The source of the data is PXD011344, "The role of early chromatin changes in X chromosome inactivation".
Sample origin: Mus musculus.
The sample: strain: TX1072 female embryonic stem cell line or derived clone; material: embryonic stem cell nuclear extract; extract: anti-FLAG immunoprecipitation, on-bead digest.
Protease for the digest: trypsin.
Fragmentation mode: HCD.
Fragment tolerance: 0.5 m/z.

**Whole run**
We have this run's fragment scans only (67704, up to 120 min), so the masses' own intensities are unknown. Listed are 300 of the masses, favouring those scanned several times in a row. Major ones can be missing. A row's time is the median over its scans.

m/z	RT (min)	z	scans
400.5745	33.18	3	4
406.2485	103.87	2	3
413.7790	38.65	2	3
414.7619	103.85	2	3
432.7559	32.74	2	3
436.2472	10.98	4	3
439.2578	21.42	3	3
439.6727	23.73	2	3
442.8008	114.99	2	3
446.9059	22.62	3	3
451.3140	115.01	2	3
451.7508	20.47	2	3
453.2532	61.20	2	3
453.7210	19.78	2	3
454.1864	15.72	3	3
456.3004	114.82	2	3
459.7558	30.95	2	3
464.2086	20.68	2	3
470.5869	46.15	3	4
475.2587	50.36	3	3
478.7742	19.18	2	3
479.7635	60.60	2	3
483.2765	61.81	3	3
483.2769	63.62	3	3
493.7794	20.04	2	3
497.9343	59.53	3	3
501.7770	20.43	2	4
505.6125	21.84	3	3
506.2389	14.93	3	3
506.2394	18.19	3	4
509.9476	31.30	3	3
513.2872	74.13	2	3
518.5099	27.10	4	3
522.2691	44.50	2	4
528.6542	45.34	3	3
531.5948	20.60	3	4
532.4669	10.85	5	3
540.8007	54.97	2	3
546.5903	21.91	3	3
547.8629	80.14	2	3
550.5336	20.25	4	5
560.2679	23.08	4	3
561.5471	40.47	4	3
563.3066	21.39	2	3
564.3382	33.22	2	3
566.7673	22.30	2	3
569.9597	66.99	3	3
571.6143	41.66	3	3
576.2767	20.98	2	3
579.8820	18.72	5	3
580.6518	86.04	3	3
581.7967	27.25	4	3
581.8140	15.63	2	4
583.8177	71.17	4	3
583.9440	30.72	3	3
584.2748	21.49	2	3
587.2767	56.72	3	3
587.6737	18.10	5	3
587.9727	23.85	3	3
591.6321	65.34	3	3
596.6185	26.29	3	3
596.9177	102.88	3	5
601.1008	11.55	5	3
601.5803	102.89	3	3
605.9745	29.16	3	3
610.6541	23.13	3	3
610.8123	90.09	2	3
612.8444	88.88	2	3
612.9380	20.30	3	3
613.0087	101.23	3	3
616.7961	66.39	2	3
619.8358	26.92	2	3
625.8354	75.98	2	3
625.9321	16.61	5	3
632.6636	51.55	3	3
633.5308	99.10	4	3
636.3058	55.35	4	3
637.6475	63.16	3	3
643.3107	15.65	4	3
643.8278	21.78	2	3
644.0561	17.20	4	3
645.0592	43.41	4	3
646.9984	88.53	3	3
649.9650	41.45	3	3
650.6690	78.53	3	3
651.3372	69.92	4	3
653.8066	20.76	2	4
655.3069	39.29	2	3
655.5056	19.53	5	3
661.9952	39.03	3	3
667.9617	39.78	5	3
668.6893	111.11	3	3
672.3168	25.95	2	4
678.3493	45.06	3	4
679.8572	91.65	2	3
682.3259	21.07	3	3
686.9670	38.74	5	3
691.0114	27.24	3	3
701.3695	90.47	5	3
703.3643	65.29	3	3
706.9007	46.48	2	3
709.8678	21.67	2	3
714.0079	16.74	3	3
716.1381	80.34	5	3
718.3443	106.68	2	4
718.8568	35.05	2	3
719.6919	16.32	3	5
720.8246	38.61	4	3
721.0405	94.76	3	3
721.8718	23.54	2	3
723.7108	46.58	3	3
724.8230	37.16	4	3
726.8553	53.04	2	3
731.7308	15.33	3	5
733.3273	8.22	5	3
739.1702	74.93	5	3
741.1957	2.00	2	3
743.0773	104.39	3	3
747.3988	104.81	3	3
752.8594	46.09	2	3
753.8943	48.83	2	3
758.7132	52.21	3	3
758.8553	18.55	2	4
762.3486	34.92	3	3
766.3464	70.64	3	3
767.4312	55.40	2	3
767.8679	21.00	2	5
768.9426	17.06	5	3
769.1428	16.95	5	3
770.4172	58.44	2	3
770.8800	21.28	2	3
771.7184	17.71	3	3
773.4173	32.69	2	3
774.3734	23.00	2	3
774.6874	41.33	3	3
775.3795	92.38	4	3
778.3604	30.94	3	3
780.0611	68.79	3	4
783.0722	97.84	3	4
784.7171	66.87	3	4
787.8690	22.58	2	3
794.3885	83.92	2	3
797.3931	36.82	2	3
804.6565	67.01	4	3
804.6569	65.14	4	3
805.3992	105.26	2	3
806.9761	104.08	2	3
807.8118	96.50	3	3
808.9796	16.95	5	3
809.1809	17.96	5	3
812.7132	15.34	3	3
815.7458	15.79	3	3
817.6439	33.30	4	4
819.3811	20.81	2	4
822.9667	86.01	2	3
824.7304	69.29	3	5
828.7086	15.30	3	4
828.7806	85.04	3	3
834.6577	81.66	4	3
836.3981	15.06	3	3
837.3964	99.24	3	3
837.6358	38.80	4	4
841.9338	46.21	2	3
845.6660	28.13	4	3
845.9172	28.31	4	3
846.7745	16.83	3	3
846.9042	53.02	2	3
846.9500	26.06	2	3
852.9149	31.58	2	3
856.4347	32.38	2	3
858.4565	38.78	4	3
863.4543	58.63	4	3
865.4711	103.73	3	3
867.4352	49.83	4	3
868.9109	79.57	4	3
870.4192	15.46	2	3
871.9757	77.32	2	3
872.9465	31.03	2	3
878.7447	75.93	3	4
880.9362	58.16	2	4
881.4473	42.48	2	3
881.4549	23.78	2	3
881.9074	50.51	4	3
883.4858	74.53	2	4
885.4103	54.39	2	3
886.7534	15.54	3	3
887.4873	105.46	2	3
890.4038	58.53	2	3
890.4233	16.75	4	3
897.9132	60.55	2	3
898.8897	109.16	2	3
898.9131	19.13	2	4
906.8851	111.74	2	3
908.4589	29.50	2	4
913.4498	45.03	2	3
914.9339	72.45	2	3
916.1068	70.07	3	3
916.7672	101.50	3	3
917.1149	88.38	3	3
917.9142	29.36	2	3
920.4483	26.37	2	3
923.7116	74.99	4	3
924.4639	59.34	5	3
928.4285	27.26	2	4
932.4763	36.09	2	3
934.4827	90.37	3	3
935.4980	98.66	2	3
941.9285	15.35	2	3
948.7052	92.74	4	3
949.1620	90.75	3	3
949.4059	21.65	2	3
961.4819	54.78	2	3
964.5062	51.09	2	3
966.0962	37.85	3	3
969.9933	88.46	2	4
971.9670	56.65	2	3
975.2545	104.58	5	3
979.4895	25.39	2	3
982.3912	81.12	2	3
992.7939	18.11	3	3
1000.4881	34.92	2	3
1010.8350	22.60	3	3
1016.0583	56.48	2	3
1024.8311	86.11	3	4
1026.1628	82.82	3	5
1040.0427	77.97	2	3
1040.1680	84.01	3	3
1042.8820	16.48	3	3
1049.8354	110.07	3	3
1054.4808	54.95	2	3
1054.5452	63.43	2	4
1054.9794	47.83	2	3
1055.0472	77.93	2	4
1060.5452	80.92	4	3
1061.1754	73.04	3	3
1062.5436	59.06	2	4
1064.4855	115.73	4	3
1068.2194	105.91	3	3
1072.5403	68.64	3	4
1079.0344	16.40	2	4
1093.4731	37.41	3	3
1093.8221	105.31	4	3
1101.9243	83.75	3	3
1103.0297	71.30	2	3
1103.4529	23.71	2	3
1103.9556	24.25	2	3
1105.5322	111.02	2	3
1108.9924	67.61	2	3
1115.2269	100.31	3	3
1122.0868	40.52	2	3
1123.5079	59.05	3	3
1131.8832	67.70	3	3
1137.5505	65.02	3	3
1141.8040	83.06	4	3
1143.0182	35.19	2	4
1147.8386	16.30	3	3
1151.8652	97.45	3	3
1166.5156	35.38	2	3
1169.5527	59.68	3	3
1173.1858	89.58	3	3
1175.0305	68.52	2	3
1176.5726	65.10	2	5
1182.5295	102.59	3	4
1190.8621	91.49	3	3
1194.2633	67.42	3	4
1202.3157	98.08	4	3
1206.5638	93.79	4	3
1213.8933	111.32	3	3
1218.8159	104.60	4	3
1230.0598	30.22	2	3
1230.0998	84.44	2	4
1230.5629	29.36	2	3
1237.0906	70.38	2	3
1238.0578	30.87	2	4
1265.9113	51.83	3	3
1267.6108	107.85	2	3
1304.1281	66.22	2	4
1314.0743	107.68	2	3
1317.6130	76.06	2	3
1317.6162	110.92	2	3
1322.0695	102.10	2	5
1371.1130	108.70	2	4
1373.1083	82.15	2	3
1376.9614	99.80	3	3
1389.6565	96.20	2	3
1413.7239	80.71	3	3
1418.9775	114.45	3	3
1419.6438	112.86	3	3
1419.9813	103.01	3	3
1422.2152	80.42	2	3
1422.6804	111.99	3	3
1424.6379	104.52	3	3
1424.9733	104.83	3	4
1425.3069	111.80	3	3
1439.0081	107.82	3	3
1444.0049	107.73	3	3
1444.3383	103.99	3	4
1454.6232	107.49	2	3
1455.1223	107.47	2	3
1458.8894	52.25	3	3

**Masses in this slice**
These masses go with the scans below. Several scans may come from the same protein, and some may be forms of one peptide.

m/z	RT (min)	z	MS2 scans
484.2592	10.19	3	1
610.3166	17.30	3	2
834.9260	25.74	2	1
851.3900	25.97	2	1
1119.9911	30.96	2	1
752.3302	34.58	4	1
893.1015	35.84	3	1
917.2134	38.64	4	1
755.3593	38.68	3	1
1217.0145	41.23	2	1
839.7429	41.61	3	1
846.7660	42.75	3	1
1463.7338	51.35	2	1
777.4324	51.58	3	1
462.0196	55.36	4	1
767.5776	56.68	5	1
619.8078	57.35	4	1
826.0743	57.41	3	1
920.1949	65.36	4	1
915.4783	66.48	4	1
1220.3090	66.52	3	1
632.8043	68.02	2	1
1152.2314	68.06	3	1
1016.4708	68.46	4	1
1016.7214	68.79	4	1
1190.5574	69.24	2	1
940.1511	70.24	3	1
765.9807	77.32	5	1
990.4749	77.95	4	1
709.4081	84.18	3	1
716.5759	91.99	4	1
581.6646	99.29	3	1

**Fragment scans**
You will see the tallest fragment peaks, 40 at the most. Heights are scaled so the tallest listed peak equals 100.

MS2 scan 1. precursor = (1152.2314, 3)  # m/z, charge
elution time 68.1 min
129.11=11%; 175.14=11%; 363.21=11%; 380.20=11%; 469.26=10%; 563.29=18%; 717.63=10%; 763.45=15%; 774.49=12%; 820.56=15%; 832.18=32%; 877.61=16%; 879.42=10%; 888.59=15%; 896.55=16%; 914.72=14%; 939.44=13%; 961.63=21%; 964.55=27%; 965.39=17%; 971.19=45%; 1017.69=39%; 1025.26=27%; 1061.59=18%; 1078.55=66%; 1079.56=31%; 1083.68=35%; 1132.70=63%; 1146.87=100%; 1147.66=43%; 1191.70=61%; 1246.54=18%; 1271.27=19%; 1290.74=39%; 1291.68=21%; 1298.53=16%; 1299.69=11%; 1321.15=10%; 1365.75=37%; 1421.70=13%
Ranked matches: {"AQQEAERENSKYLDEELMVLNSNSISLTSR": 0.99}
Protein: LIM domain only 7 (Lmo7, E9PYF4)
Matched peaks: {"175.14": "y1", "363.21": "y3", "563.29": "y5", "763.45": "y7", "774.49": "b13++", "832.18": "b14++ or y15++", "877.61": "y8", "896.55": "b15++", "964.55": "y9", "965.39": "y9 iso1", "1017.69": "b17++", "1061.59": "y10-NH3", "1078.55": "y10", "1079.56": "y10 iso1", "1132.70": "b19++", "1191.70": "y11", "1246.54": "b21++", "1290.74": "y12", "1291.68": "y12 iso1", "1421.70": "y13"}

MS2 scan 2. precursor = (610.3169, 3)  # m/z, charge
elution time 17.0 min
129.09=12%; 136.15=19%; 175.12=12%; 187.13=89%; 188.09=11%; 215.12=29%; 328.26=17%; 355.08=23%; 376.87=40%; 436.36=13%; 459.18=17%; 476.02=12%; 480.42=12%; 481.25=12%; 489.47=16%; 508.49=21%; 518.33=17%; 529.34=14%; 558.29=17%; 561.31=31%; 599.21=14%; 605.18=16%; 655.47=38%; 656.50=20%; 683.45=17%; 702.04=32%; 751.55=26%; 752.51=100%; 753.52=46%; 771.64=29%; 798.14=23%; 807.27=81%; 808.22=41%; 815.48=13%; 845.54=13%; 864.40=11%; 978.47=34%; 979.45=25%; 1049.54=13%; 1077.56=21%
Ranked matches: {"AYMRNPSSAVPPPAGSVK": 0.90}
Protein: LIM domain only 7 (Lmo7, E9PYF4)
Matched peaks: {"129.09": "y1-H2O", "136.15": "immonium Y", "328.26": "y7++", "376.87": "y8++", "558.29": "y6", "655.47": "y7", "656.50": "y7 iso1", "752.51": "y8", "753.52": "y8 iso1", "798.14": "y16++", "978.47": "b9", "979.45": "b9 iso1", "1077.56": "b10"}

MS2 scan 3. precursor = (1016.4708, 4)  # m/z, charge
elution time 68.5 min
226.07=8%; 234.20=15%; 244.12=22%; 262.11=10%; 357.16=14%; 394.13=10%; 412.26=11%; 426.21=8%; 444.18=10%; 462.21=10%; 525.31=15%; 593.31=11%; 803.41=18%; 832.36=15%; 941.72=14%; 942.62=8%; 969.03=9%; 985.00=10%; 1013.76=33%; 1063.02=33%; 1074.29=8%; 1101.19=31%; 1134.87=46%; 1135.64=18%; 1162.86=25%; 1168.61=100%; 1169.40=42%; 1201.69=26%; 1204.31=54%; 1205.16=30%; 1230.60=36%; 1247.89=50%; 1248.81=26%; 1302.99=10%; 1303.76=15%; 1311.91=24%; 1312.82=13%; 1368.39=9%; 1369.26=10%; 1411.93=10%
Ranked matches: {"SSSLSVTTDFSESLQSPYTESKEVNGIHEESNPFDSK": 0.90}
Protein: LIM domain only 7 (Lmo7, E9PYF4)
Matched peaks: {"234.20": "y2", "244.12": "b3-H2O", "262.11": "b3", "357.16": "b4-H2O", "444.18": "b5-H2O", "462.21": "b5", "593.31": "y5", "803.41": "y21+++", "832.36": "y22+++", "941.72": "y25+++", "1013.76": "y27+++", "1074.29": "y19++ or b20++", "1101.19": "y29+++", "1134.87": "y30+++", "1168.61": "y31+++", "1204.31": "y21++", "1230.60": "y33+++", "1247.89": "y22++", "1311.91": "y23++", "1368.39": "y24++", "1411.93": "y25++"}

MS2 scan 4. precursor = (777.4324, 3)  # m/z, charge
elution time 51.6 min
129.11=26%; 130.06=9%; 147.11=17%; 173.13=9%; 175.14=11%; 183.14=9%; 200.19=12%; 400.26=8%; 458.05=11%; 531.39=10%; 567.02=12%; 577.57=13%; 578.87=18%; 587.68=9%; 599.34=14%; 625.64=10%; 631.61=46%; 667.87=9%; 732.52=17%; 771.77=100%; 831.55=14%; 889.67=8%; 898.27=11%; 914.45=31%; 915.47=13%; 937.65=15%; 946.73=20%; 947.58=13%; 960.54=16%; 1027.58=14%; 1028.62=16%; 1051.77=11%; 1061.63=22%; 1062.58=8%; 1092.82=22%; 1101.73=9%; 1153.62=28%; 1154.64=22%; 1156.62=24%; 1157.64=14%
Ranked matches: {"EAERVSLELELTEVKESLKK": 0.90}
Protein: Actin filament-associated protein 1 (Afap1, Q80YS6)
Matched peaks: {"129.11": "y1-H2O", "147.11": "y1", "173.13": "a2", "183.14": "b2-H2O", "531.39": "y9++", "578.87": "b10++ or y10-H2O++", "667.87": "y17+++", "732.52": "y6", "771.77": "precursor-H2O+++", "831.55": "y7", "914.45": "b8", "915.47": "b8 iso1", "960.54": "y8", "1027.58": "b9", "1028.62": "b18++", "1061.63": "y9", "1062.58": "y9 iso1", "1092.82": "b19++", "1156.62": "b10", "1157.64": "b10 iso1"}

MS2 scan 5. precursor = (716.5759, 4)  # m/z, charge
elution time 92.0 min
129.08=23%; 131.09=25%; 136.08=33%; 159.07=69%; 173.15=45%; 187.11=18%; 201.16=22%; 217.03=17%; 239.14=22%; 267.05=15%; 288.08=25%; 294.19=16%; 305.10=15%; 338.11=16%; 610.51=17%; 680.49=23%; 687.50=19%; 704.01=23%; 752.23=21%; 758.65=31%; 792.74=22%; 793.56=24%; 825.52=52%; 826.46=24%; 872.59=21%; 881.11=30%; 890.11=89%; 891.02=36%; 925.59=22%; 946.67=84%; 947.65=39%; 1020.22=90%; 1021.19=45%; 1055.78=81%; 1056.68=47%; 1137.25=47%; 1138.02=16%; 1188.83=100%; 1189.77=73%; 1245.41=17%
Ranked matches: {"TGESLCYAFIEFEKEEDCEKAFFK": 0.99}
Protein: Peptidyl-prolyl cis-trans isomerase-like 4 (Ppil4, Q9CXG3)
Matched peaks: {"129.08": "y1-H2O", "131.09": "a2", "136.08": "immonium Y", "159.07": "b2", "288.08": "b3", "294.19": "y2", "680.49": "y16+++", "687.50": "y11++", "704.01": "y17+++", "758.65": "y18+++", "792.74": "y19+++", "825.52": "y13++", "872.59": "y7", "890.11": "y14++", "946.67": "y15++", "1020.22": "y16++", "1055.78": "y17++", "1137.25": "y18++", "1188.83": "y19++", "1245.41": "y10 or y20++"}

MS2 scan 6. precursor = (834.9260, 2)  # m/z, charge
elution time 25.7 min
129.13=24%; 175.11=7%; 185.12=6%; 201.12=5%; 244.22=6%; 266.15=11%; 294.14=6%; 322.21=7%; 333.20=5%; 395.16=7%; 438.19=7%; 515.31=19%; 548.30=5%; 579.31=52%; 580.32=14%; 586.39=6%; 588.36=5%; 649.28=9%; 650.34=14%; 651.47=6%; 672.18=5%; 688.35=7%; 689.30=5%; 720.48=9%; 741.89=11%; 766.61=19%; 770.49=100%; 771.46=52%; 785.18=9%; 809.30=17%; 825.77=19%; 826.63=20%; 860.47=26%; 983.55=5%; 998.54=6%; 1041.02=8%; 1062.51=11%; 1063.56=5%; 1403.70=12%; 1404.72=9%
Ranked matches: {"HKGDQQDPLLSQFR": 0.99}
Protein: Gem (Nuclear organelle) associated protein 4 (Gemin4, Q6P6L6)
Matched peaks: {"175.11": "y1", "266.15": "b2", "322.21": "y2", "438.19": "b4", "548.30": "b5-H2O", "650.34": "y5", "651.47": "y5 iso1", "766.61": "y13++", "809.30": "b7", "825.77": "precursor-H2O++", "860.47": "y7", "1403.70": "y12", "1404.72": "y12 iso1"}

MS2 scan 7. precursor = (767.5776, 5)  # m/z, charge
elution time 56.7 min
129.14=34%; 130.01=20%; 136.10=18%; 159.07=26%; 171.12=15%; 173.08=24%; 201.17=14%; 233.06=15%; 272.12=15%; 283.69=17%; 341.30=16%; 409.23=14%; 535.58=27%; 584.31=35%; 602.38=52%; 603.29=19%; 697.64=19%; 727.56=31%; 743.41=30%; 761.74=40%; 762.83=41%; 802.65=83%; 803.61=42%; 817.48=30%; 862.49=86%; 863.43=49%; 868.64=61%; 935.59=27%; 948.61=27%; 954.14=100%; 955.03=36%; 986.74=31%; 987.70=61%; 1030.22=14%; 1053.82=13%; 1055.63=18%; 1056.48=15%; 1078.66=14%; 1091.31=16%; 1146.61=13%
Ranked matches: {"RAVSTSPYLGSLSNGYAHPSGTALHYDDVPCVNGSLK": 0.90}
Protein: Actin filament-associated protein 1 (Afap1, Q80YS6)
Matched peaks: {"129.14": "a1 or y1-H2O", "136.10": "immonium Y", "409.23": "y8++", "584.31": "b6-H2O", "602.38": "b6", "603.29": "b6 iso1", "817.48": "y8", "862.49": "b8", "863.43": "b8 iso1", "954.14": "y28+++", "986.74": "y19++", "1055.63": "y20++", "1078.66": "y31+++", "1091.31": "y21++", "1146.61": "y11"}

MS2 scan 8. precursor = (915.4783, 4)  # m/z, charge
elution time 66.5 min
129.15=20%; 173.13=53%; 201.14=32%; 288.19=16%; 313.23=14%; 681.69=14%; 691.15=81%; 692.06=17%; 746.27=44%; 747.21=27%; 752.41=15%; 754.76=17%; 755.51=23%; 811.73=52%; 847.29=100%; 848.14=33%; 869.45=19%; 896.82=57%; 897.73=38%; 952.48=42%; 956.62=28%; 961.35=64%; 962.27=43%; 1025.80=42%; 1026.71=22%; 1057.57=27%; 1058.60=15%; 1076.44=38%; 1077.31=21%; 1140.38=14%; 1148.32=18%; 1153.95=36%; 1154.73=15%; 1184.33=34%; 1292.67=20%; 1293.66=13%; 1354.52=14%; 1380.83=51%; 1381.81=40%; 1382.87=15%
Ranked matches: {"SISYSSQKAPSGVSETEEVALQPLLTPKDEVQLK": 0.90}
Protein: Palmitoyltransferase ZDHHC5 (Zdhhc5, Q8VDZ4)
Matched peaks: {"129.15": "y1-H2O", "173.13": "a2", "201.14": "b2", "288.19": "b3", "313.23": "b6++", "691.15": "y12++", "811.73": "y14++", "847.29": "y15++", "896.82": "y16++", "952.48": "b9", "956.62": "y8", "961.35": "y17++", "1025.80": "y18++", "1057.57": "y9", "1058.60": "y9 iso1", "1076.44": "y19++ or b21++", "1140.38": "b22++ or y20++", "1153.95": "y32+++", "1184.33": "y21++", "1292.67": "b13", "1293.66": "b13 iso1", "1354.52": "y25++", "1380.83": "y12", "1381.81": "y12 iso1"}

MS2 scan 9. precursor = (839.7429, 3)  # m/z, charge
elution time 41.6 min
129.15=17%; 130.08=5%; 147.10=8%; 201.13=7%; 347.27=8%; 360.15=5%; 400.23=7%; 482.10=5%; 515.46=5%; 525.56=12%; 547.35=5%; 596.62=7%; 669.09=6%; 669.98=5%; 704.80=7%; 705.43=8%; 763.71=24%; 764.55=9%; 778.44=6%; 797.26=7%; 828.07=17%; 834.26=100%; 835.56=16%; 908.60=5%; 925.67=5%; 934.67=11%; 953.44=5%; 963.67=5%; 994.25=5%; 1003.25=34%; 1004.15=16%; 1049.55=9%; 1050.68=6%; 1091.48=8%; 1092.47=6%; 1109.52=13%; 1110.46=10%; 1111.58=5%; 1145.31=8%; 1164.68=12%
Ranked matches: {"EVNGIHEESNPFDSKASESISLK": 0.99}
Protein: LIM domain only 7 (Lmo7, E9PYF4)
Matched peaks: {"129.15": "y1-H2O", "147.10": "y1", "201.13": "a2", "347.27": "y3", "400.23": "b4", "525.56": "y10++", "547.35": "y5", "704.80": "y13++", "763.71": "y21+++", "778.44": "b14++", "908.60": "b8", "925.67": "y17-H2O++", "934.67": "y17++", "1003.25": "y18++", "1049.55": "y10", "1091.48": "b10-H2O", "1109.52": "b10", "1110.46": "b10 iso1", "1145.31": "y21++", "1164.68": "y11"}

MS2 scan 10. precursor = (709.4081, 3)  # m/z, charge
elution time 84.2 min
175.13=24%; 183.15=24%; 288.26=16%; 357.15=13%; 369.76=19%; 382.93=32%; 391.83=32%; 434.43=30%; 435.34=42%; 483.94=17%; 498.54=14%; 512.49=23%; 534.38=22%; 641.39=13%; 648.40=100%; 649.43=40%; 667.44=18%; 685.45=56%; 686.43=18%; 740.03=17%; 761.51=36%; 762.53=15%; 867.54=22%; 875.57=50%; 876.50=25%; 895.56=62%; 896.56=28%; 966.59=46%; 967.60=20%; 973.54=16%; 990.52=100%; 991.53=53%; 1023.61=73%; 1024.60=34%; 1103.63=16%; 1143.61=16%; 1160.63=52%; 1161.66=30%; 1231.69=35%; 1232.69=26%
Ranked matches: {"INRLSTPIAGLDNINVFLR": 0.99}
Protein: LIM domain only 7 (Lmo7, E9PYF4)
Matched peaks: {"175.13": "y1", "288.26": "y2", "391.83": "b7++", "435.34": "y3", "483.94": "b9++", "512.49": "b10++", "534.38": "y4", "648.40": "y5", "649.43": "y5 iso1", "667.44": "b6-H2O", "685.45": "b6", "686.43": "b6 iso1", "740.03": "b14++", "761.51": "y6", "762.53": "y6 iso1", "867.54": "a8", "875.57": "y7", "876.50": "y7 iso1", "895.56": "b8", "896.56": "b8 iso1", "966.59": "b9", "967.60": "b9 iso1", "973.54": "y8-NH3", "990.52": "y8", "991.53": "y8 iso1", "1023.61": "b10", "1024.60": "b10 iso1", "1103.63": "y9", "1143.61": "y10-NH3", "1160.63": "y10", "1161.66": "y10 iso1", "1231.69": "y11", "1232.69": "y11 iso1"}

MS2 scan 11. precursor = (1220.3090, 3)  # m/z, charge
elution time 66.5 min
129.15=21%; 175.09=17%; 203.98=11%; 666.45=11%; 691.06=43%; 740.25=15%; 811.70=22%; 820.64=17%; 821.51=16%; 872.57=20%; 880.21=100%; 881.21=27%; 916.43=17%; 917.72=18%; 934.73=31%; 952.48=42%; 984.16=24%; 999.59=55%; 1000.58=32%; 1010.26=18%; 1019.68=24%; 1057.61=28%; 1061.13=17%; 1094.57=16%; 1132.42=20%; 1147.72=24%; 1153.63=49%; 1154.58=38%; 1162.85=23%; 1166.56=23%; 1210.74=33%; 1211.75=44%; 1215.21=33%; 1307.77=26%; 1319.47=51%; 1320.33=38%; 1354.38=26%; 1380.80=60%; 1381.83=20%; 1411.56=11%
The same neutral mass as scan 8, in a different charge state and at about the same time. Shared peaks include that scan's b9, y9, y12, y14++ and y25++.
Ranked matches: {"SISYSSQKAPSGVSETEEVALQPLLTPKDEVQLK": 0.60}
Protein: Palmitoyltransferase ZDHHC5 (Zdhhc5, Q8VDZ4), if the peptide is right
Matched peaks: {"129.15": "y1-H2O", "811.70": "y14++", "934.73": "b18++", "952.48": "b9", "984.16": "b19++", "1019.68": "b20++", "1057.61": "y9", "1153.63": "y32+++ or y10-NH3", "1354.38": "y25++", "1380.80": "y12", "1381.83": "y12 iso1"}

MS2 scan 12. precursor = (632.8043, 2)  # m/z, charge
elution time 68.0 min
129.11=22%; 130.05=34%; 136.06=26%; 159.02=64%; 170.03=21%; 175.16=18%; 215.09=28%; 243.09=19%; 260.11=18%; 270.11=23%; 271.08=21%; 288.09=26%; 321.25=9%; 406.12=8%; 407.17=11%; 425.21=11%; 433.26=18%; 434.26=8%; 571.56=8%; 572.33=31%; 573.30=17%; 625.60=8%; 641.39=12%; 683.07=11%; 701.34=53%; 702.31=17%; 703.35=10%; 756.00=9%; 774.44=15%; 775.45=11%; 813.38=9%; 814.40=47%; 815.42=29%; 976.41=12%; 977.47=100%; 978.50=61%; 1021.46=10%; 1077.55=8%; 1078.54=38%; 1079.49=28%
Ranked matches: {"WTYLEFYSR": 0.99}
Protein: Unconventional myosin-Va (Myo5c, E9Q1F5)
Matched peaks: {"136.06": "immonium Y", "175.16": "y1", "260.11": "a2", "270.11": "b2-H2O", "288.09": "b2", "407.17": "y3-H2O", "425.21": "y3", "433.26": "b3-H2O", "572.33": "y4", "701.34": "y5", "702.31": "y5 iso1", "814.40": "y6", "815.42": "y6 iso1", "977.47": "y7", "978.50": "y7 iso1", "1078.54": "y8", "1079.49": "y8 iso1"}

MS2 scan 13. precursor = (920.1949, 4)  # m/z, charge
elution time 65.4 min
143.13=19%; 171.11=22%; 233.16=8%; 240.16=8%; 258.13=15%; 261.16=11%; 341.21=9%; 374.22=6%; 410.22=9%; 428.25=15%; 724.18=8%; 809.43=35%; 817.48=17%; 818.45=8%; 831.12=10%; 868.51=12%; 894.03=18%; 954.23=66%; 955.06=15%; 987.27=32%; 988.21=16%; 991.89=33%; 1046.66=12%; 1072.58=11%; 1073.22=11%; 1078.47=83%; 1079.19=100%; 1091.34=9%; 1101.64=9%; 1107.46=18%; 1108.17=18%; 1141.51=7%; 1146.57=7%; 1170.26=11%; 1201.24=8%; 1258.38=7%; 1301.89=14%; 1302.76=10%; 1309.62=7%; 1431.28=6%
Relative to scan 7, this peptide measures about 156.10 Da lighter. Recurring here: scan 7's y8, y11, y21++, y28+++ and y31+++.
Ranked matches: {"AVSTSPYLGSLSNGYAHPSGTALHYDDVPCVNGSLK": 0.90}
Protein: Actin filament-associated protein 1 (Afap1, Q80YS6)
Matched peaks: {"143.13": "a2", "171.11": "b2", "240.16": "b3-H2O", "258.13": "b3", "341.21": "b4-H2O", "410.22": "b8++", "428.25": "b5-H2O", "724.18": "y13++", "817.48": "y8", "818.45": "y8 iso1", "868.51": "y25+++", "954.23": "y28+++", "987.27": "y19++", "991.89": "y29+++", "1046.66": "y20-H2O++", "1078.47": "y31+++", "1091.34": "y21++", "1107.46": "y32+++ or b23-H2O++", "1146.57": "y11", "1170.26": "y34+++", "1201.24": "y23++", "1301.89": "y25++", "1309.62": "y12", "1431.28": "b28++"}

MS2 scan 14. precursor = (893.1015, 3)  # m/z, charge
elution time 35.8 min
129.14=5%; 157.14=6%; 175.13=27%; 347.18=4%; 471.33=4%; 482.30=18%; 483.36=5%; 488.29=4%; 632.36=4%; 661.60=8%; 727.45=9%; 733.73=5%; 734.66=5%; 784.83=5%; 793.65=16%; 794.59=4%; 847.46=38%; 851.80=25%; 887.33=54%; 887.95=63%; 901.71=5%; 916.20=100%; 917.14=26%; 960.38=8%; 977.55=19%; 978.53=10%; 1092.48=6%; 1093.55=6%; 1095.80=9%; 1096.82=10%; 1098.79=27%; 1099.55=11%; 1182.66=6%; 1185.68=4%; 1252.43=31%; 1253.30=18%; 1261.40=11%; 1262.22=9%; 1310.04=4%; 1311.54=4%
Ranked matches: {"RPIDSYDLPKREDDTSGMLPTDR": 0.90}
Protein: LIM domain only 7 (Lmo7, E9PYF4)
Matched peaks: {"129.14": "a1", "157.14": "y1-H2O", "175.13": "y1", "471.33": "y4-NH3", "482.30": "b4", "483.36": "b4 iso1", "488.29": "y4", "793.65": "b13++", "847.46": "b7", "887.33": "precursor-H2O+++", "901.71": "b15++", "916.20": "y16++", "977.55": "y9", "978.53": "y9 iso1", "1092.48": "y10", "1095.80": "b19++", "1098.79": "y19++", "1185.68": "b10", "1252.43": "b22++", "1261.40": "y22++"}

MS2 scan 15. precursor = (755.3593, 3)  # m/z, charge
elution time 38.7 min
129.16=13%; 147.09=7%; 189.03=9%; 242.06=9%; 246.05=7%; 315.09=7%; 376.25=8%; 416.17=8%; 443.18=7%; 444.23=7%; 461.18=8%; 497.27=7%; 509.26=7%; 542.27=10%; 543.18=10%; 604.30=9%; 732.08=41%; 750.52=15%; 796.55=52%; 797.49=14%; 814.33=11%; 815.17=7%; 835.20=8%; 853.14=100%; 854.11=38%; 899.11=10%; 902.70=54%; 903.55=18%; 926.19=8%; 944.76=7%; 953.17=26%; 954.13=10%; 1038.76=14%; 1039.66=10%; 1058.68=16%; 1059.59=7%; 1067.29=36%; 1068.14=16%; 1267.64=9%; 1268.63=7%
Ranked matches: {"MGGNTVIEGVNDRADMVETQK": 0.99}
Protein: Unconventional myosin-Va (Myo5c, E9Q1F5)
Matched peaks: {"129.16": "y1-H2O", "147.09": "y1", "189.03": "b2", "246.05": "b3", "376.25": "y3", "443.18": "b5-H2O", "444.23": "b5-NH3", "461.18": "b5", "542.27": "b6-H2O", "543.18": "b6-NH3", "604.30": "y5", "732.08": "y13++", "796.55": "y14++", "853.14": "y15++", "902.70": "y16++", "953.17": "y17++", "1038.76": "y19++", "1067.29": "y20++"}

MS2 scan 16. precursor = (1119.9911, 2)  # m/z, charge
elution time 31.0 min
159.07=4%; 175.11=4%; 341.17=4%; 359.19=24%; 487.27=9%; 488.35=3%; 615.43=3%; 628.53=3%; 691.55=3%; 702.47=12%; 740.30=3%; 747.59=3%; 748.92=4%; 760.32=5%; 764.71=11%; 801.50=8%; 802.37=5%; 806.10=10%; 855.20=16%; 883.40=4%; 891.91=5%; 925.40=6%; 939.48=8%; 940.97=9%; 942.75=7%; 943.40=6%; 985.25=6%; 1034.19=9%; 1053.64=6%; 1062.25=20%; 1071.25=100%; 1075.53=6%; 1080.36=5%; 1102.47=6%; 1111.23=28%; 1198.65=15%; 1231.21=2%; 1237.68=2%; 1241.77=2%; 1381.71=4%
Ranked matches: {"ATWGDGGDNS(ph)PSNVVSKQPSR": 0.95}
Protein: Synaptosomal-associated protein 23 (Snap23, O09044)
Matched peaks: {"159.07": "immonium W", "175.11": "y1", "359.19": "b3 or y3", "487.27": "y4", "488.35": "y4 iso1", "615.43": "y5", "691.55": "y13-H3PO4++", "702.47": "y6", "740.30": "y13++", "748.92": "y14-H3PO4++", "760.32": "b8", "801.50": "y7", "802.37": "y7 iso1", "806.10": "y16-H3PO4++", "855.20": "y16++", "943.40": "b10-H3PO4", "1034.19": "y19++", "1071.25": "precursor-H3PO4++", "1075.53": "y20-H2O++", "1111.23": "precursor-H2O++", "1198.65": "y11", "1381.71": "y13-H3PO4"}

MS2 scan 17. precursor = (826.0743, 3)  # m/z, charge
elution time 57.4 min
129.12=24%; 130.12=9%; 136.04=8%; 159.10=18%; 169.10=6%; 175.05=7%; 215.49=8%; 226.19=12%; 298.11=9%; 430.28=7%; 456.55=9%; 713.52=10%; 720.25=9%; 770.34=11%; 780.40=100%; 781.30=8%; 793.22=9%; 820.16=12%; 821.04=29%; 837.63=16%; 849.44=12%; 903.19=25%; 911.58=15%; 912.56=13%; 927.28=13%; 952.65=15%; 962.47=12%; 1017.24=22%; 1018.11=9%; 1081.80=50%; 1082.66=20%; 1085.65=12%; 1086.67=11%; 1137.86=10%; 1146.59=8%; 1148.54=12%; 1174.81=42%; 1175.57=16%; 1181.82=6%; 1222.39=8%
Ranked matches: {"KWEEVMANAQETGNLVMDVRR": 0.90}
Protein: LIM domain only 7 (Lmo7, E9PYF4)
Matched peaks: {"159.10": "immonium W", "175.05": "y1", "298.11": "b2-NH3", "430.28": "y3", "820.16": "precursor-H2O+++", "837.63": "y15++", "903.19": "y16++", "952.65": "y17++", "1017.24": "y18++", "1081.80": "y19++", "1174.81": "y20++"}

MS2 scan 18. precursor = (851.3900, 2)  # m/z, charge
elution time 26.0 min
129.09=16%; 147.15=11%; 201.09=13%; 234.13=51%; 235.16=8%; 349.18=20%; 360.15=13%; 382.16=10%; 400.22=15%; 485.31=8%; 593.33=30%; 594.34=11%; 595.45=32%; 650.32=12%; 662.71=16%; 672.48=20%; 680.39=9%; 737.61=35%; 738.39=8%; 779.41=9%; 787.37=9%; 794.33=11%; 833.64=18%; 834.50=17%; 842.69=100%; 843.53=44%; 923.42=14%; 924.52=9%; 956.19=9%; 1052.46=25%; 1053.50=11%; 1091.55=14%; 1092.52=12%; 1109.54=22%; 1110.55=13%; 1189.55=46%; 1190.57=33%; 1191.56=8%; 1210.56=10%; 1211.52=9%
Relative to scan 9, this peptide measures about 815.44 Da lighter. Shared peaks include that scan's b4, b10 and y1. Moved by the same mass, divided by the ion's charge: that scan's y10 to 234.13 (y2 here), y11 to 349.18 (y3 here), y18++ to 595.45 (y10++ here), y21++ to 737.61 (y13++ here).
Ranked matches: {"EVNGIHEESNPFDSK": 0.99}
Protein: LIM domain only 7 (Lmo7, E9PYF4)
Matched peaks: {"129.09": "y1-H2O", "147.15": "y1", "201.09": "a2", "234.13": "y2", "349.18": "y3", "382.16": "b4-H2O", "400.22": "b4", "485.31": "a5", "593.33": "y5", "594.34": "y5 iso1", "595.45": "y10++", "650.32": "b6", "680.39": "y12++", "737.61": "y13++", "779.41": "b7", "787.37": "y14++", "794.33": "y7", "842.69": "precursor-H2O++", "923.42": "y8", "924.52": "y8 iso1", "1052.46": "y9", "1053.50": "y9 iso1", "1091.55": "b10-H2O", "1109.54": "b10", "1110.55": "b10 iso1", "1189.55": "y10", "1190.57": "y10 iso1"}

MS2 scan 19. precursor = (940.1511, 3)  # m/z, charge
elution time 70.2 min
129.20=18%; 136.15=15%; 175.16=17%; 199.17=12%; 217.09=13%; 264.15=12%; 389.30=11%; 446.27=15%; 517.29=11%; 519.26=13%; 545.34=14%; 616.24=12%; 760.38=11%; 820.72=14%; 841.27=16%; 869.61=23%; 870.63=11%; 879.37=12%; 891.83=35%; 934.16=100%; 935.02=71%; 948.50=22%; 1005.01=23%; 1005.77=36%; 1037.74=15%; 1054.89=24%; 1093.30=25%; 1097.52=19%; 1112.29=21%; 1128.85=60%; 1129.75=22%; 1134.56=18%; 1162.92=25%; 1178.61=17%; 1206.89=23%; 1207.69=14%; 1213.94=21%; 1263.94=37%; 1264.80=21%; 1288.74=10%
Ranked matches: no peptide assigned

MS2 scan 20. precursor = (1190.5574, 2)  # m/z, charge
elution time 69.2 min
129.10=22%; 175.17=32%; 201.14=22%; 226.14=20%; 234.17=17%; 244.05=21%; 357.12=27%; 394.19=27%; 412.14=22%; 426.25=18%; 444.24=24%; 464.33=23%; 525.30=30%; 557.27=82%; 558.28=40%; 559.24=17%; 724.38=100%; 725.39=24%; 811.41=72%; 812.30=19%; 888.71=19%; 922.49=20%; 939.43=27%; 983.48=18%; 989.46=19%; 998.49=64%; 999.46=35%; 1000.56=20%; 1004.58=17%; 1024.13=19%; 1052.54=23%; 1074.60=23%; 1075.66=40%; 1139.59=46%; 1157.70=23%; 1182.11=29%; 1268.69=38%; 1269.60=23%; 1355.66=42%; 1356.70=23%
Ranked matches: {"SSSLSVTTDFSESLQSPYTESK": 0.90}
Protein: LIM domain only 7 (Lmo7, E9PYF4)
Matched peaks: {"129.10": "y1-H2O", "175.17": "b2", "234.17": "y2 or a3", "244.05": "b3-H2O", "357.12": "b4-H2O", "444.24": "b5-H2O", "464.33": "y4", "724.38": "y6", "725.39": "y6 iso1", "811.41": "y7", "812.30": "y7 iso1", "922.49": "y8-NH3", "939.43": "y8", "1052.54": "y9", "1139.59": "y10", "1268.69": "y11", "1269.60": "y11 iso1", "1355.66": "y12", "1356.70": "y12 iso1"}

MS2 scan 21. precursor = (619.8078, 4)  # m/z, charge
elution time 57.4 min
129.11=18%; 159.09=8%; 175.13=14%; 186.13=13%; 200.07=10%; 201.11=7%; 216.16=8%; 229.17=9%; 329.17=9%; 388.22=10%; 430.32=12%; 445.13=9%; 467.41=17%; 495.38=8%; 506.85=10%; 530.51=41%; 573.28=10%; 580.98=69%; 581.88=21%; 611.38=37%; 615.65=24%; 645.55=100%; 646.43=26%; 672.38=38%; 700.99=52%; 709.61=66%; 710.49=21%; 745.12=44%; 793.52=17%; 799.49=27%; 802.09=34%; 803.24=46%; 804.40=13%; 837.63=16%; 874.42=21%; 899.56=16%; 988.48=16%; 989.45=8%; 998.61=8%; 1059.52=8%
The same neutral mass as scan 17, at another charge and at about the same time. Shared peaks include scan 17's y1, y3 and y15++.
Ranked matches: {"KWEEVMANAQETGNLVMDVRR": 0.99}
Protein: LIM domain only 7 (Lmo7, E9PYF4)
Matched peaks: {"159.09": "immonium W", "175.13": "y1", "430.32": "y3", "530.51": "b9++ or y9++", "573.28": "b4", "580.98": "y10++", "615.65": "precursor-H2O++++", "645.55": "y11++", "672.38": "b5", "709.61": "y12++ or b12++", "745.12": "y13++", "802.09": "y14++", "803.24": "b6", "804.40": "b6 iso1", "837.63": "y15++", "874.42": "b7", "988.48": "b8", "989.45": "b8 iso1"}

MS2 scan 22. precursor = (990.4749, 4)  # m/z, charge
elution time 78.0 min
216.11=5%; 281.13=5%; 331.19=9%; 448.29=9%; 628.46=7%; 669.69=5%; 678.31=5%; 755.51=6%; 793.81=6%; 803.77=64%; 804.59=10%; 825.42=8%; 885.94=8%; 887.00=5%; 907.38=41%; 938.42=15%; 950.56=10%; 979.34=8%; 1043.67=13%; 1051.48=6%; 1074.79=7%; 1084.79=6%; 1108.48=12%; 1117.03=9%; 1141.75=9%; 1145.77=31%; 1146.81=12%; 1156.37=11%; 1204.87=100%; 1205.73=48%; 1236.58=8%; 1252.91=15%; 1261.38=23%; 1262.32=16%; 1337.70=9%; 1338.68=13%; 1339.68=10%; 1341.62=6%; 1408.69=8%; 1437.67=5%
Ranked matches: {"RTYSSDDILDDGVLPPTVTLSETSYQSERLEDEAR isolated at M+1": 0.25, "RTYSSDDILDDGVLPPTVTLSETSYQ(deam)SERLEDEAR": 0.20}
Protein: LIM domain only 7 (Lmo7, E9PYF4), if the peptide is right
Matched peaks, assuming the first: {"803.77": "y21+++", "825.42": "b7", "938.42": "b8", "1051.48": "b9", "1156.37": "y20++", "1204.87": "y21++", "1261.38": "y22++", "1338.68": "b12", "1339.68": "b12 iso1", "1437.67": "b13"}

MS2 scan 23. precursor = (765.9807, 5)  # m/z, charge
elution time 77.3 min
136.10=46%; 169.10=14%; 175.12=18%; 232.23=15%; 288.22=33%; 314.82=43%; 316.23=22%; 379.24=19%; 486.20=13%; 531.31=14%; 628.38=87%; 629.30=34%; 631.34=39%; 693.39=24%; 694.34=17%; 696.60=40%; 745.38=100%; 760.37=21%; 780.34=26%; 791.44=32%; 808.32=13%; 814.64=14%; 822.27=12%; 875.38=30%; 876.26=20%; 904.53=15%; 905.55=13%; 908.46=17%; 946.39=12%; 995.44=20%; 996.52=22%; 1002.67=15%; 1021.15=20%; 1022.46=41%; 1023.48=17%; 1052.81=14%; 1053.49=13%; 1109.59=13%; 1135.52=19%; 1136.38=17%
Ranked matches: unidentified

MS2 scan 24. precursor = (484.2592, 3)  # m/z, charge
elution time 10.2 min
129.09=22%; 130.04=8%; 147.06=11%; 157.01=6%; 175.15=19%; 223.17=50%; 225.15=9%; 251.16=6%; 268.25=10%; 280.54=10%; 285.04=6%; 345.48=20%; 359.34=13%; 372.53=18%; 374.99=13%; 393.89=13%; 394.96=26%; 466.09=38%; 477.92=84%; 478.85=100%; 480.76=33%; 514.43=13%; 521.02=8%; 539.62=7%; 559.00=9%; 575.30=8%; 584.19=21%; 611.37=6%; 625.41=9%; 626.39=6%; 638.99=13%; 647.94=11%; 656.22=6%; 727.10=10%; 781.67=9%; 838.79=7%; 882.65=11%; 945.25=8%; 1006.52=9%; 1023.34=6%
Ranked matches: {"KRPDKHEDNRR": 0.99}
Protein: LIM domain only 7 (Lmo7, E9PYF4)
Matched peaks: {"175.15": "y1", "223.17": "y3++", "268.25": "b2-NH3", "285.04": "b2", "345.48": "y5++", "477.92": "y7++", "584.19": "y9++", "625.41": "b5", "638.99": "b10++", "1006.52": "b8"}

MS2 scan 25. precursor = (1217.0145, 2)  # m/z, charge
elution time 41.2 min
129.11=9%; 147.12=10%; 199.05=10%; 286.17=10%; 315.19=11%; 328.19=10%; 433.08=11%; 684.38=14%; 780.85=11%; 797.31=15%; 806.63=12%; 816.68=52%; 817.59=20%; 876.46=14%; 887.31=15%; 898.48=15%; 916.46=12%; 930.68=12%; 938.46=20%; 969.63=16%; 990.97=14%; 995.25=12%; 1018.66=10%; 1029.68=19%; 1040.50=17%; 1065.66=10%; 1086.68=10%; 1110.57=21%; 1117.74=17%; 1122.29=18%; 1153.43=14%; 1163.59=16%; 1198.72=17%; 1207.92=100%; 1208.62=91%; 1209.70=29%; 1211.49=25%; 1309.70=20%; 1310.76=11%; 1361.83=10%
Ranked matches: {"SSEESESDSGETPAAATLTTS(ph)PAK": 0.90, "SSEESESDSGETPAAATLTT(ph)SPAK": 0.05}
Protein: Treacle protein (Tcof1, O08784)
Matched peaks, assuming the first: {"129.11": "y1-H2O", "147.12": "y1 or a2", "286.17": "b3-H2O", "315.19": "y3", "433.08": "b4", "684.38": "y6", "797.31": "y7", "898.48": "y8", "938.46": "b9", "969.63": "y9", "995.25": "b10", "1040.50": "y10", "1065.66": "y21++", "1110.57": "y12-H3PO4", "1207.92": "precursor-H2O++", "1208.62": "y12", "1209.70": "y12 iso1", "1309.70": "y13", "1310.76": "y13 iso1"}

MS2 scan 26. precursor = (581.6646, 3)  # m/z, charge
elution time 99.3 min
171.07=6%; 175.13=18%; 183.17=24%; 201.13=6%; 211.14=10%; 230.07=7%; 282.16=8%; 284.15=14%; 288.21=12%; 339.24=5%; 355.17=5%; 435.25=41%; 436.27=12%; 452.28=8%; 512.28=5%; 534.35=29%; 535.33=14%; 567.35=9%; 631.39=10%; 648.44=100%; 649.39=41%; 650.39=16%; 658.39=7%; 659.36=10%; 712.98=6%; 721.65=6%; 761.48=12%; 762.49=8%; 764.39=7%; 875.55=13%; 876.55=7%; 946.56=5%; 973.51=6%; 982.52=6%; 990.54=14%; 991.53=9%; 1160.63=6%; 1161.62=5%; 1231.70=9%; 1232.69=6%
Relative to scan 10, this peptide measures about 383.23 Da lighter. The peaks in common include that scan's y3, y4, y5, y6, y7, y8, y10 and y11. Moved by the same mass: scan 10's b8 to 512.28 (b5 here).
Ranked matches: {"LSTPIAGLDNINVFLR": 0.99}
Protein: LIM domain only 7 (Lmo7, E9PYF4)
Matched peaks: {"175.13": "y1", "183.17": "b2-H2O", "201.13": "b2", "284.15": "b3-H2O", "288.21": "y2", "435.25": "y3", "436.27": "y3 iso1", "512.28": "b5", "534.35": "y4", "631.39": "y5-NH3", "648.44": "y5", "649.39": "y5 iso1", "721.65": "y13++", "761.48": "y6", "762.49": "y6 iso1", "875.55": "y7", "876.55": "y7 iso1", "973.51": "y8-NH3", "982.52": "b10", "990.54": "y8", "991.53": "y8 iso1", "1160.63": "y10", "1161.62": "y10 iso1", "1231.70": "y11", "1232.69": "y11 iso1"}

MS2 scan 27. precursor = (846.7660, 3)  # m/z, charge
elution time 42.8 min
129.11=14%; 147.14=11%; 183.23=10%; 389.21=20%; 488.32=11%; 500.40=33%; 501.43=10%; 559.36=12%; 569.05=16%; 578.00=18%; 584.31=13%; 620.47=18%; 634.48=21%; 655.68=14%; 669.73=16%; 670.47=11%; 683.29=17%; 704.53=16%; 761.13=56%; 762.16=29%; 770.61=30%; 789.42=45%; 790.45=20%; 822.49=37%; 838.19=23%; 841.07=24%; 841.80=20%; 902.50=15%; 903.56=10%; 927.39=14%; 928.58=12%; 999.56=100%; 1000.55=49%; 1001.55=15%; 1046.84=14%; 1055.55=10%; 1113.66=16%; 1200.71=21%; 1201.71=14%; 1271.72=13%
Ranked matches: {"SSSNAHVEDKVLASNPITEAVGNAK": 0.99}
Protein: Unconventional myosin-Va (Myo5c, E9Q1F5)
Matched peaks: {"129.11": "y1-H2O", "147.14": "y1", "389.21": "y4", "488.32": "y5", "500.40": "y10++", "559.36": "y6", "578.00": "b11++", "584.31": "b6 or b17+++", "634.48": "b12++", "669.73": "b13++", "683.29": "b7", "704.53": "b14-H2O++", "770.61": "b15++", "789.42": "y8", "790.45": "y8 iso1", "841.07": "precursor-H2O+++", "902.50": "y9", "903.56": "y9 iso1", "927.39": "b9", "999.56": "y10", "1000.55": "y10 iso1", "1046.84": "y20++", "1055.55": "b10", "1113.66": "y11", "1200.71": "y12", "1201.71": "y12 iso1", "1271.72": "y13"}

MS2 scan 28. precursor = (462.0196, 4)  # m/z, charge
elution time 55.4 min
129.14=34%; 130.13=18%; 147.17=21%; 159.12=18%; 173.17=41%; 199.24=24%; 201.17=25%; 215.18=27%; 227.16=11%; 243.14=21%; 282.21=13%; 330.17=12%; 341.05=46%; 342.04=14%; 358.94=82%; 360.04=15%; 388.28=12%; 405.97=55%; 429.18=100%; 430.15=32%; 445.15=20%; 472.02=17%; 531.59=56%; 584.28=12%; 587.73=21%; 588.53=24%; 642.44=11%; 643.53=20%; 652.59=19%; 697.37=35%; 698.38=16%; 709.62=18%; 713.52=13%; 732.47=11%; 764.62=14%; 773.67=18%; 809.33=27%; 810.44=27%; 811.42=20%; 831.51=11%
Against scan 4, the neutral mass is about 485.23 Da lighter. Shared peaks include that scan's y1, y6, y7 and y9++. Shifted by that mass: scan 4's b8 to 429.18 (b4 here).
Ranked matches: {"VSLELELTEVKESLKK": 0.99}
Protein: Actin filament-associated protein 1 (Afap1, Q80YS6)
Matched peaks: {"129.14": "y1-H2O", "147.17": "y1", "159.12": "a2", "282.21": "b3-H2O", "388.28": "y3", "429.18": "b4", "430.15": "b4 iso1", "531.59": "y9++", "587.73": "y10++", "652.59": "y11++", "732.47": "y6", "764.62": "y13-H2O++", "773.67": "y13++", "831.51": "y7"}

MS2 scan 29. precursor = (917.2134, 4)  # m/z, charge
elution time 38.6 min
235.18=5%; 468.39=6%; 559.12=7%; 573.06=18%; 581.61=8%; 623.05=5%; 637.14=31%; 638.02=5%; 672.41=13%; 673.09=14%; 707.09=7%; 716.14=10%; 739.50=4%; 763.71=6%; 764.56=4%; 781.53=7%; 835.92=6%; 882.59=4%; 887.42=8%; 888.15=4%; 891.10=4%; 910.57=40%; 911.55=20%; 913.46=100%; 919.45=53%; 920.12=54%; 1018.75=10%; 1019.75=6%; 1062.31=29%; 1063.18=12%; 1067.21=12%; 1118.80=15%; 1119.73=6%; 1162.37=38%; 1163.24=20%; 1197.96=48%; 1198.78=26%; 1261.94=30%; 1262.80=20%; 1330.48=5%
Ranked matches: {"RTPLPSEEPHQASLSSTLQRPSSLSSQQSWSTR": 0.90}
Protein: LIM domain only 7 (Lmo7, E9PYF4)
Matched peaks: {"468.39": "b4", "573.06": "b10++", "637.14": "b11++", "672.41": "b12++", "716.14": "b13++", "739.50": "b20+++", "781.53": "b7", "882.59": "a8", "887.42": "y24+++", "919.45": "y25+++", "1018.75": "y18++", "1062.31": "y19++", "1067.21": "y29+++", "1118.80": "y20++", "1162.37": "y21++", "1197.96": "y22++", "1261.94": "y23++", "1330.48": "y24++"}

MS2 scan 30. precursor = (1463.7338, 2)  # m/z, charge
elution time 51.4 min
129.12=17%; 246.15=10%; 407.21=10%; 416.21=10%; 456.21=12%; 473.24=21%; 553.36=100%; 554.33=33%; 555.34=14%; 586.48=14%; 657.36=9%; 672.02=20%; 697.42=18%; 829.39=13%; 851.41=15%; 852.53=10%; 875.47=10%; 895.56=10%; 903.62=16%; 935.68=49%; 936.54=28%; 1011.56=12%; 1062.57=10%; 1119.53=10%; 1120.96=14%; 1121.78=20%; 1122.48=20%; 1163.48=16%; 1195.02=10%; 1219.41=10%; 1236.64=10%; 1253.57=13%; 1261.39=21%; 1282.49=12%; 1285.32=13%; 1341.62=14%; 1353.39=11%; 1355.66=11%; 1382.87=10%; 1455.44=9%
Ranked matches: {"KSAEPLANTVLASETEEEGNAQALGPTAK": 0.90}
Protein: Treacle protein (Tcof1, O08784)
Matched peaks: {"129.12": "y1-H2O", "416.21": "b4 or y4", "456.21": "y5-NH3", "473.24": "y5", "586.48": "y6", "657.36": "y7", "697.42": "b7", "895.56": "b9-NH3", "1011.56": "b10", "1282.49": "b13"}

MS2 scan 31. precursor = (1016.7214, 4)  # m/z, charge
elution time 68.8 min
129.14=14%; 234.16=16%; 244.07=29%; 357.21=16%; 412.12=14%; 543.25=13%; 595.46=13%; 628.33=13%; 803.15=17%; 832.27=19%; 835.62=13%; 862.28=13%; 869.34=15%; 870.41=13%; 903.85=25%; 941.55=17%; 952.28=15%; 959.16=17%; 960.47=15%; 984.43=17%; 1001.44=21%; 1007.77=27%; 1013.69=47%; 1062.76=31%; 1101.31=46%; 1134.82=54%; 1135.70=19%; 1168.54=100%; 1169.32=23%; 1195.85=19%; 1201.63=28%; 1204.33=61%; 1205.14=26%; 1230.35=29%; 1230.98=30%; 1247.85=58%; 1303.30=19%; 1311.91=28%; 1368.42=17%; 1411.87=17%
Ranked matches: {"SSSLSVTTDFSESLQSPYTESKEVNGIHEESNPFDSK isolated at M+1": 0.75, "SSSLSVTTDFSESLQSPYTESKEVN(deam)GIHEESNPFDSK": 0.05}
Protein: LIM domain only 7 (Lmo7, E9PYF4)
Matched peaks, assuming the first: {"129.14": "y1-H2O", "234.16": "y2", "244.07": "b3-H2O", "357.21": "b4-H2O", "543.25": "b6-H2O", "595.46": "y10++", "803.15": "y21+++", "832.27": "y22+++", "941.55": "y25+++", "959.16": "b18++ or y17++", "1013.69": "y27+++", "1062.76": "y28+++", "1101.31": "y29+++", "1134.82": "y30+++", "1168.54": "y31+++", "1201.63": "y32+++", "1204.33": "y21++", "1230.35": "y33+++", "1247.85": "y22++", "1311.91": "y23++", "1368.42": "y24++", "1411.87": "y25++"}

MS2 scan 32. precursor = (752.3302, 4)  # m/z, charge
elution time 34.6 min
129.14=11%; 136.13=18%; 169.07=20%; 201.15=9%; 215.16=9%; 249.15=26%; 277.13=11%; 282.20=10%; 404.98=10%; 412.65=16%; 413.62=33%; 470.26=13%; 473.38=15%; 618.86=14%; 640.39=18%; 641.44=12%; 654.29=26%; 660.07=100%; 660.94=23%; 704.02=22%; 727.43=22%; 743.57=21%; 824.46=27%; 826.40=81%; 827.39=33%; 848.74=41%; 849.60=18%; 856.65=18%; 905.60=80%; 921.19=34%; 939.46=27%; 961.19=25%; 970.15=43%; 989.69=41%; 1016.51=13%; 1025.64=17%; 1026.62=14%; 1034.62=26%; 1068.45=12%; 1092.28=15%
Ranked matches: {"SSEDSSDTSSEDEEDAKRPQMPKSAHR": 0.60}
Protein: Treacle protein (Tcof1, O08784), if the peptide is right
Matched peaks: {"413.62": "y7++", "470.26": "y4", "704.02": "y12++", "743.57": "b14++", "826.40": "y7", "827.39": "y7 iso1"}

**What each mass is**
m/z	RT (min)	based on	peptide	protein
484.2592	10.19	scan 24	KRPDKHEDNRR	Lmo7
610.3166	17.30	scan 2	AYMRNPSSAVPPPAGSVK	Lmo7
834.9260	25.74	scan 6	HKGDQQDPLLSQFR	Gemin4
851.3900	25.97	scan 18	EVNGIHEESNPFDSK	Lmo7
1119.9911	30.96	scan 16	ATWGDGGDNS(ph)PSNVVSKQPSR	Snap23
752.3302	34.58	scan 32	SSEDSSDTSSEDEEDAKRPQMPKSAHR (uncertain)	Tcof1, if the peptide is right
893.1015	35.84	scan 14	RPIDSYDLPKREDDTSGMLPTDR	Lmo7
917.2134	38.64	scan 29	RTPLPSEEPHQASLSSTLQRPSSLSSQQSWSTR	Lmo7
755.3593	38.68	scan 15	MGGNTVIEGVNDRADMVETQK	Myo5c
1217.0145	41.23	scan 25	SSEESESDSGETPAAATLTTS(ph)PAK (site uncertain)	Tcof1
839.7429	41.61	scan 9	EVNGIHEESNPFDSKASESISLK	Lmo7
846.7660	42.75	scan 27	SSSNAHVEDKVLASNPITEAVGNAK	Myo5c
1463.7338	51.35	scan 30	KSAEPLANTVLASETEEEGNAQALGPTAK	Tcof1
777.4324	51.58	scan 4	EAERVSLELELTEVKESLKK	Afap1
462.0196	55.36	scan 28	VSLELELTEVKESLKK	Afap1
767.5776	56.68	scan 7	RAVSTSPYLGSLSNGYAHPSGTALHYDDVPCVNGSLK	Afap1
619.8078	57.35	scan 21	KWEEVMANAQETGNLVMDVRR	Lmo7
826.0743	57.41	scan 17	KWEEVMANAQETGNLVMDVRR	Lmo7
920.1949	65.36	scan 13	AVSTSPYLGSLSNGYAHPSGTALHYDDVPCVNGSLK	Afap1
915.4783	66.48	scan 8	SISYSSQKAPSGVSETEEVALQPLLTPKDEVQLK	Zdhhc5
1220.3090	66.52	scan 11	SISYSSQKAPSGVSETEEVALQPLLTPKDEVQLK (uncertain)	Zdhhc5, if the peptide is right
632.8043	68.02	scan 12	WTYLEFYSR	Myo5c
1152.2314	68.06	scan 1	AQQEAERENSKYLDEELMVLNSNSISLTSR	Lmo7
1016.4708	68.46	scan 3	SSSLSVTTDFSESLQSPYTESKEVNGIHEESNPFDSK	Lmo7
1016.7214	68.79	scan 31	SSSLSVTTDFSESLQSPYTESKEVNGIHEESNPFDSK isolated at M+1 (uncertain)	Lmo7
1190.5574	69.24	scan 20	SSSLSVTTDFSESLQSPYTESK	Lmo7
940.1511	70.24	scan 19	unlabelled	-
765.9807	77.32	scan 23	unlabelled	-
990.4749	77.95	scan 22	RTYSSDDILDDGVLPPTVTLSETSYQSERLEDEAR isolated at M+1 (only a guess)	Lmo7, if the peptide is right
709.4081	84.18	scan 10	INRLSTPIAGLDNINVFLR	Lmo7
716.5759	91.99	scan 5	TGESLCYAFIEFEKEEDCEKAFFK	Ppil4
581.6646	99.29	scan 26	LSTPIAGLDNINVFLR	Lmo7

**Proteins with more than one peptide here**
- Scans 1, 2, 3, 9, 10, 14, 17, 18, 20, 21, 24, 26, 29 and 31: 12 peptides of LIM domain only 7 (Lmo7, E9PYF4). These scans cover residues 60-78, 279-289, 849-881, 1097-1117, 1141-1185, 1257-1286, 1419-1441 and 1580-1597 of its 1699 residues. Scan 22 may belong here too.
- Scans 4, 7, 13 and 28: 4 peptides of Actin filament-associated protein 1 (Afap1, Q80YS6). These scans cover residues 477-513 and 627-646 of its 731 residues.
- Scans 12, 15 and 27: 3 peptides of Unconventional myosin-Va (Myo5c, E9Q1F5). These scans cover residues 184-208, 288-308 and 690-698 of its 1742 residues.
- Scans 25 and 30: 2 peptides of Treacle protein (Tcof1, O08784). These scans cover residues 157-185 and 413-436 of its 1320 residues. Scan 32 may belong here too.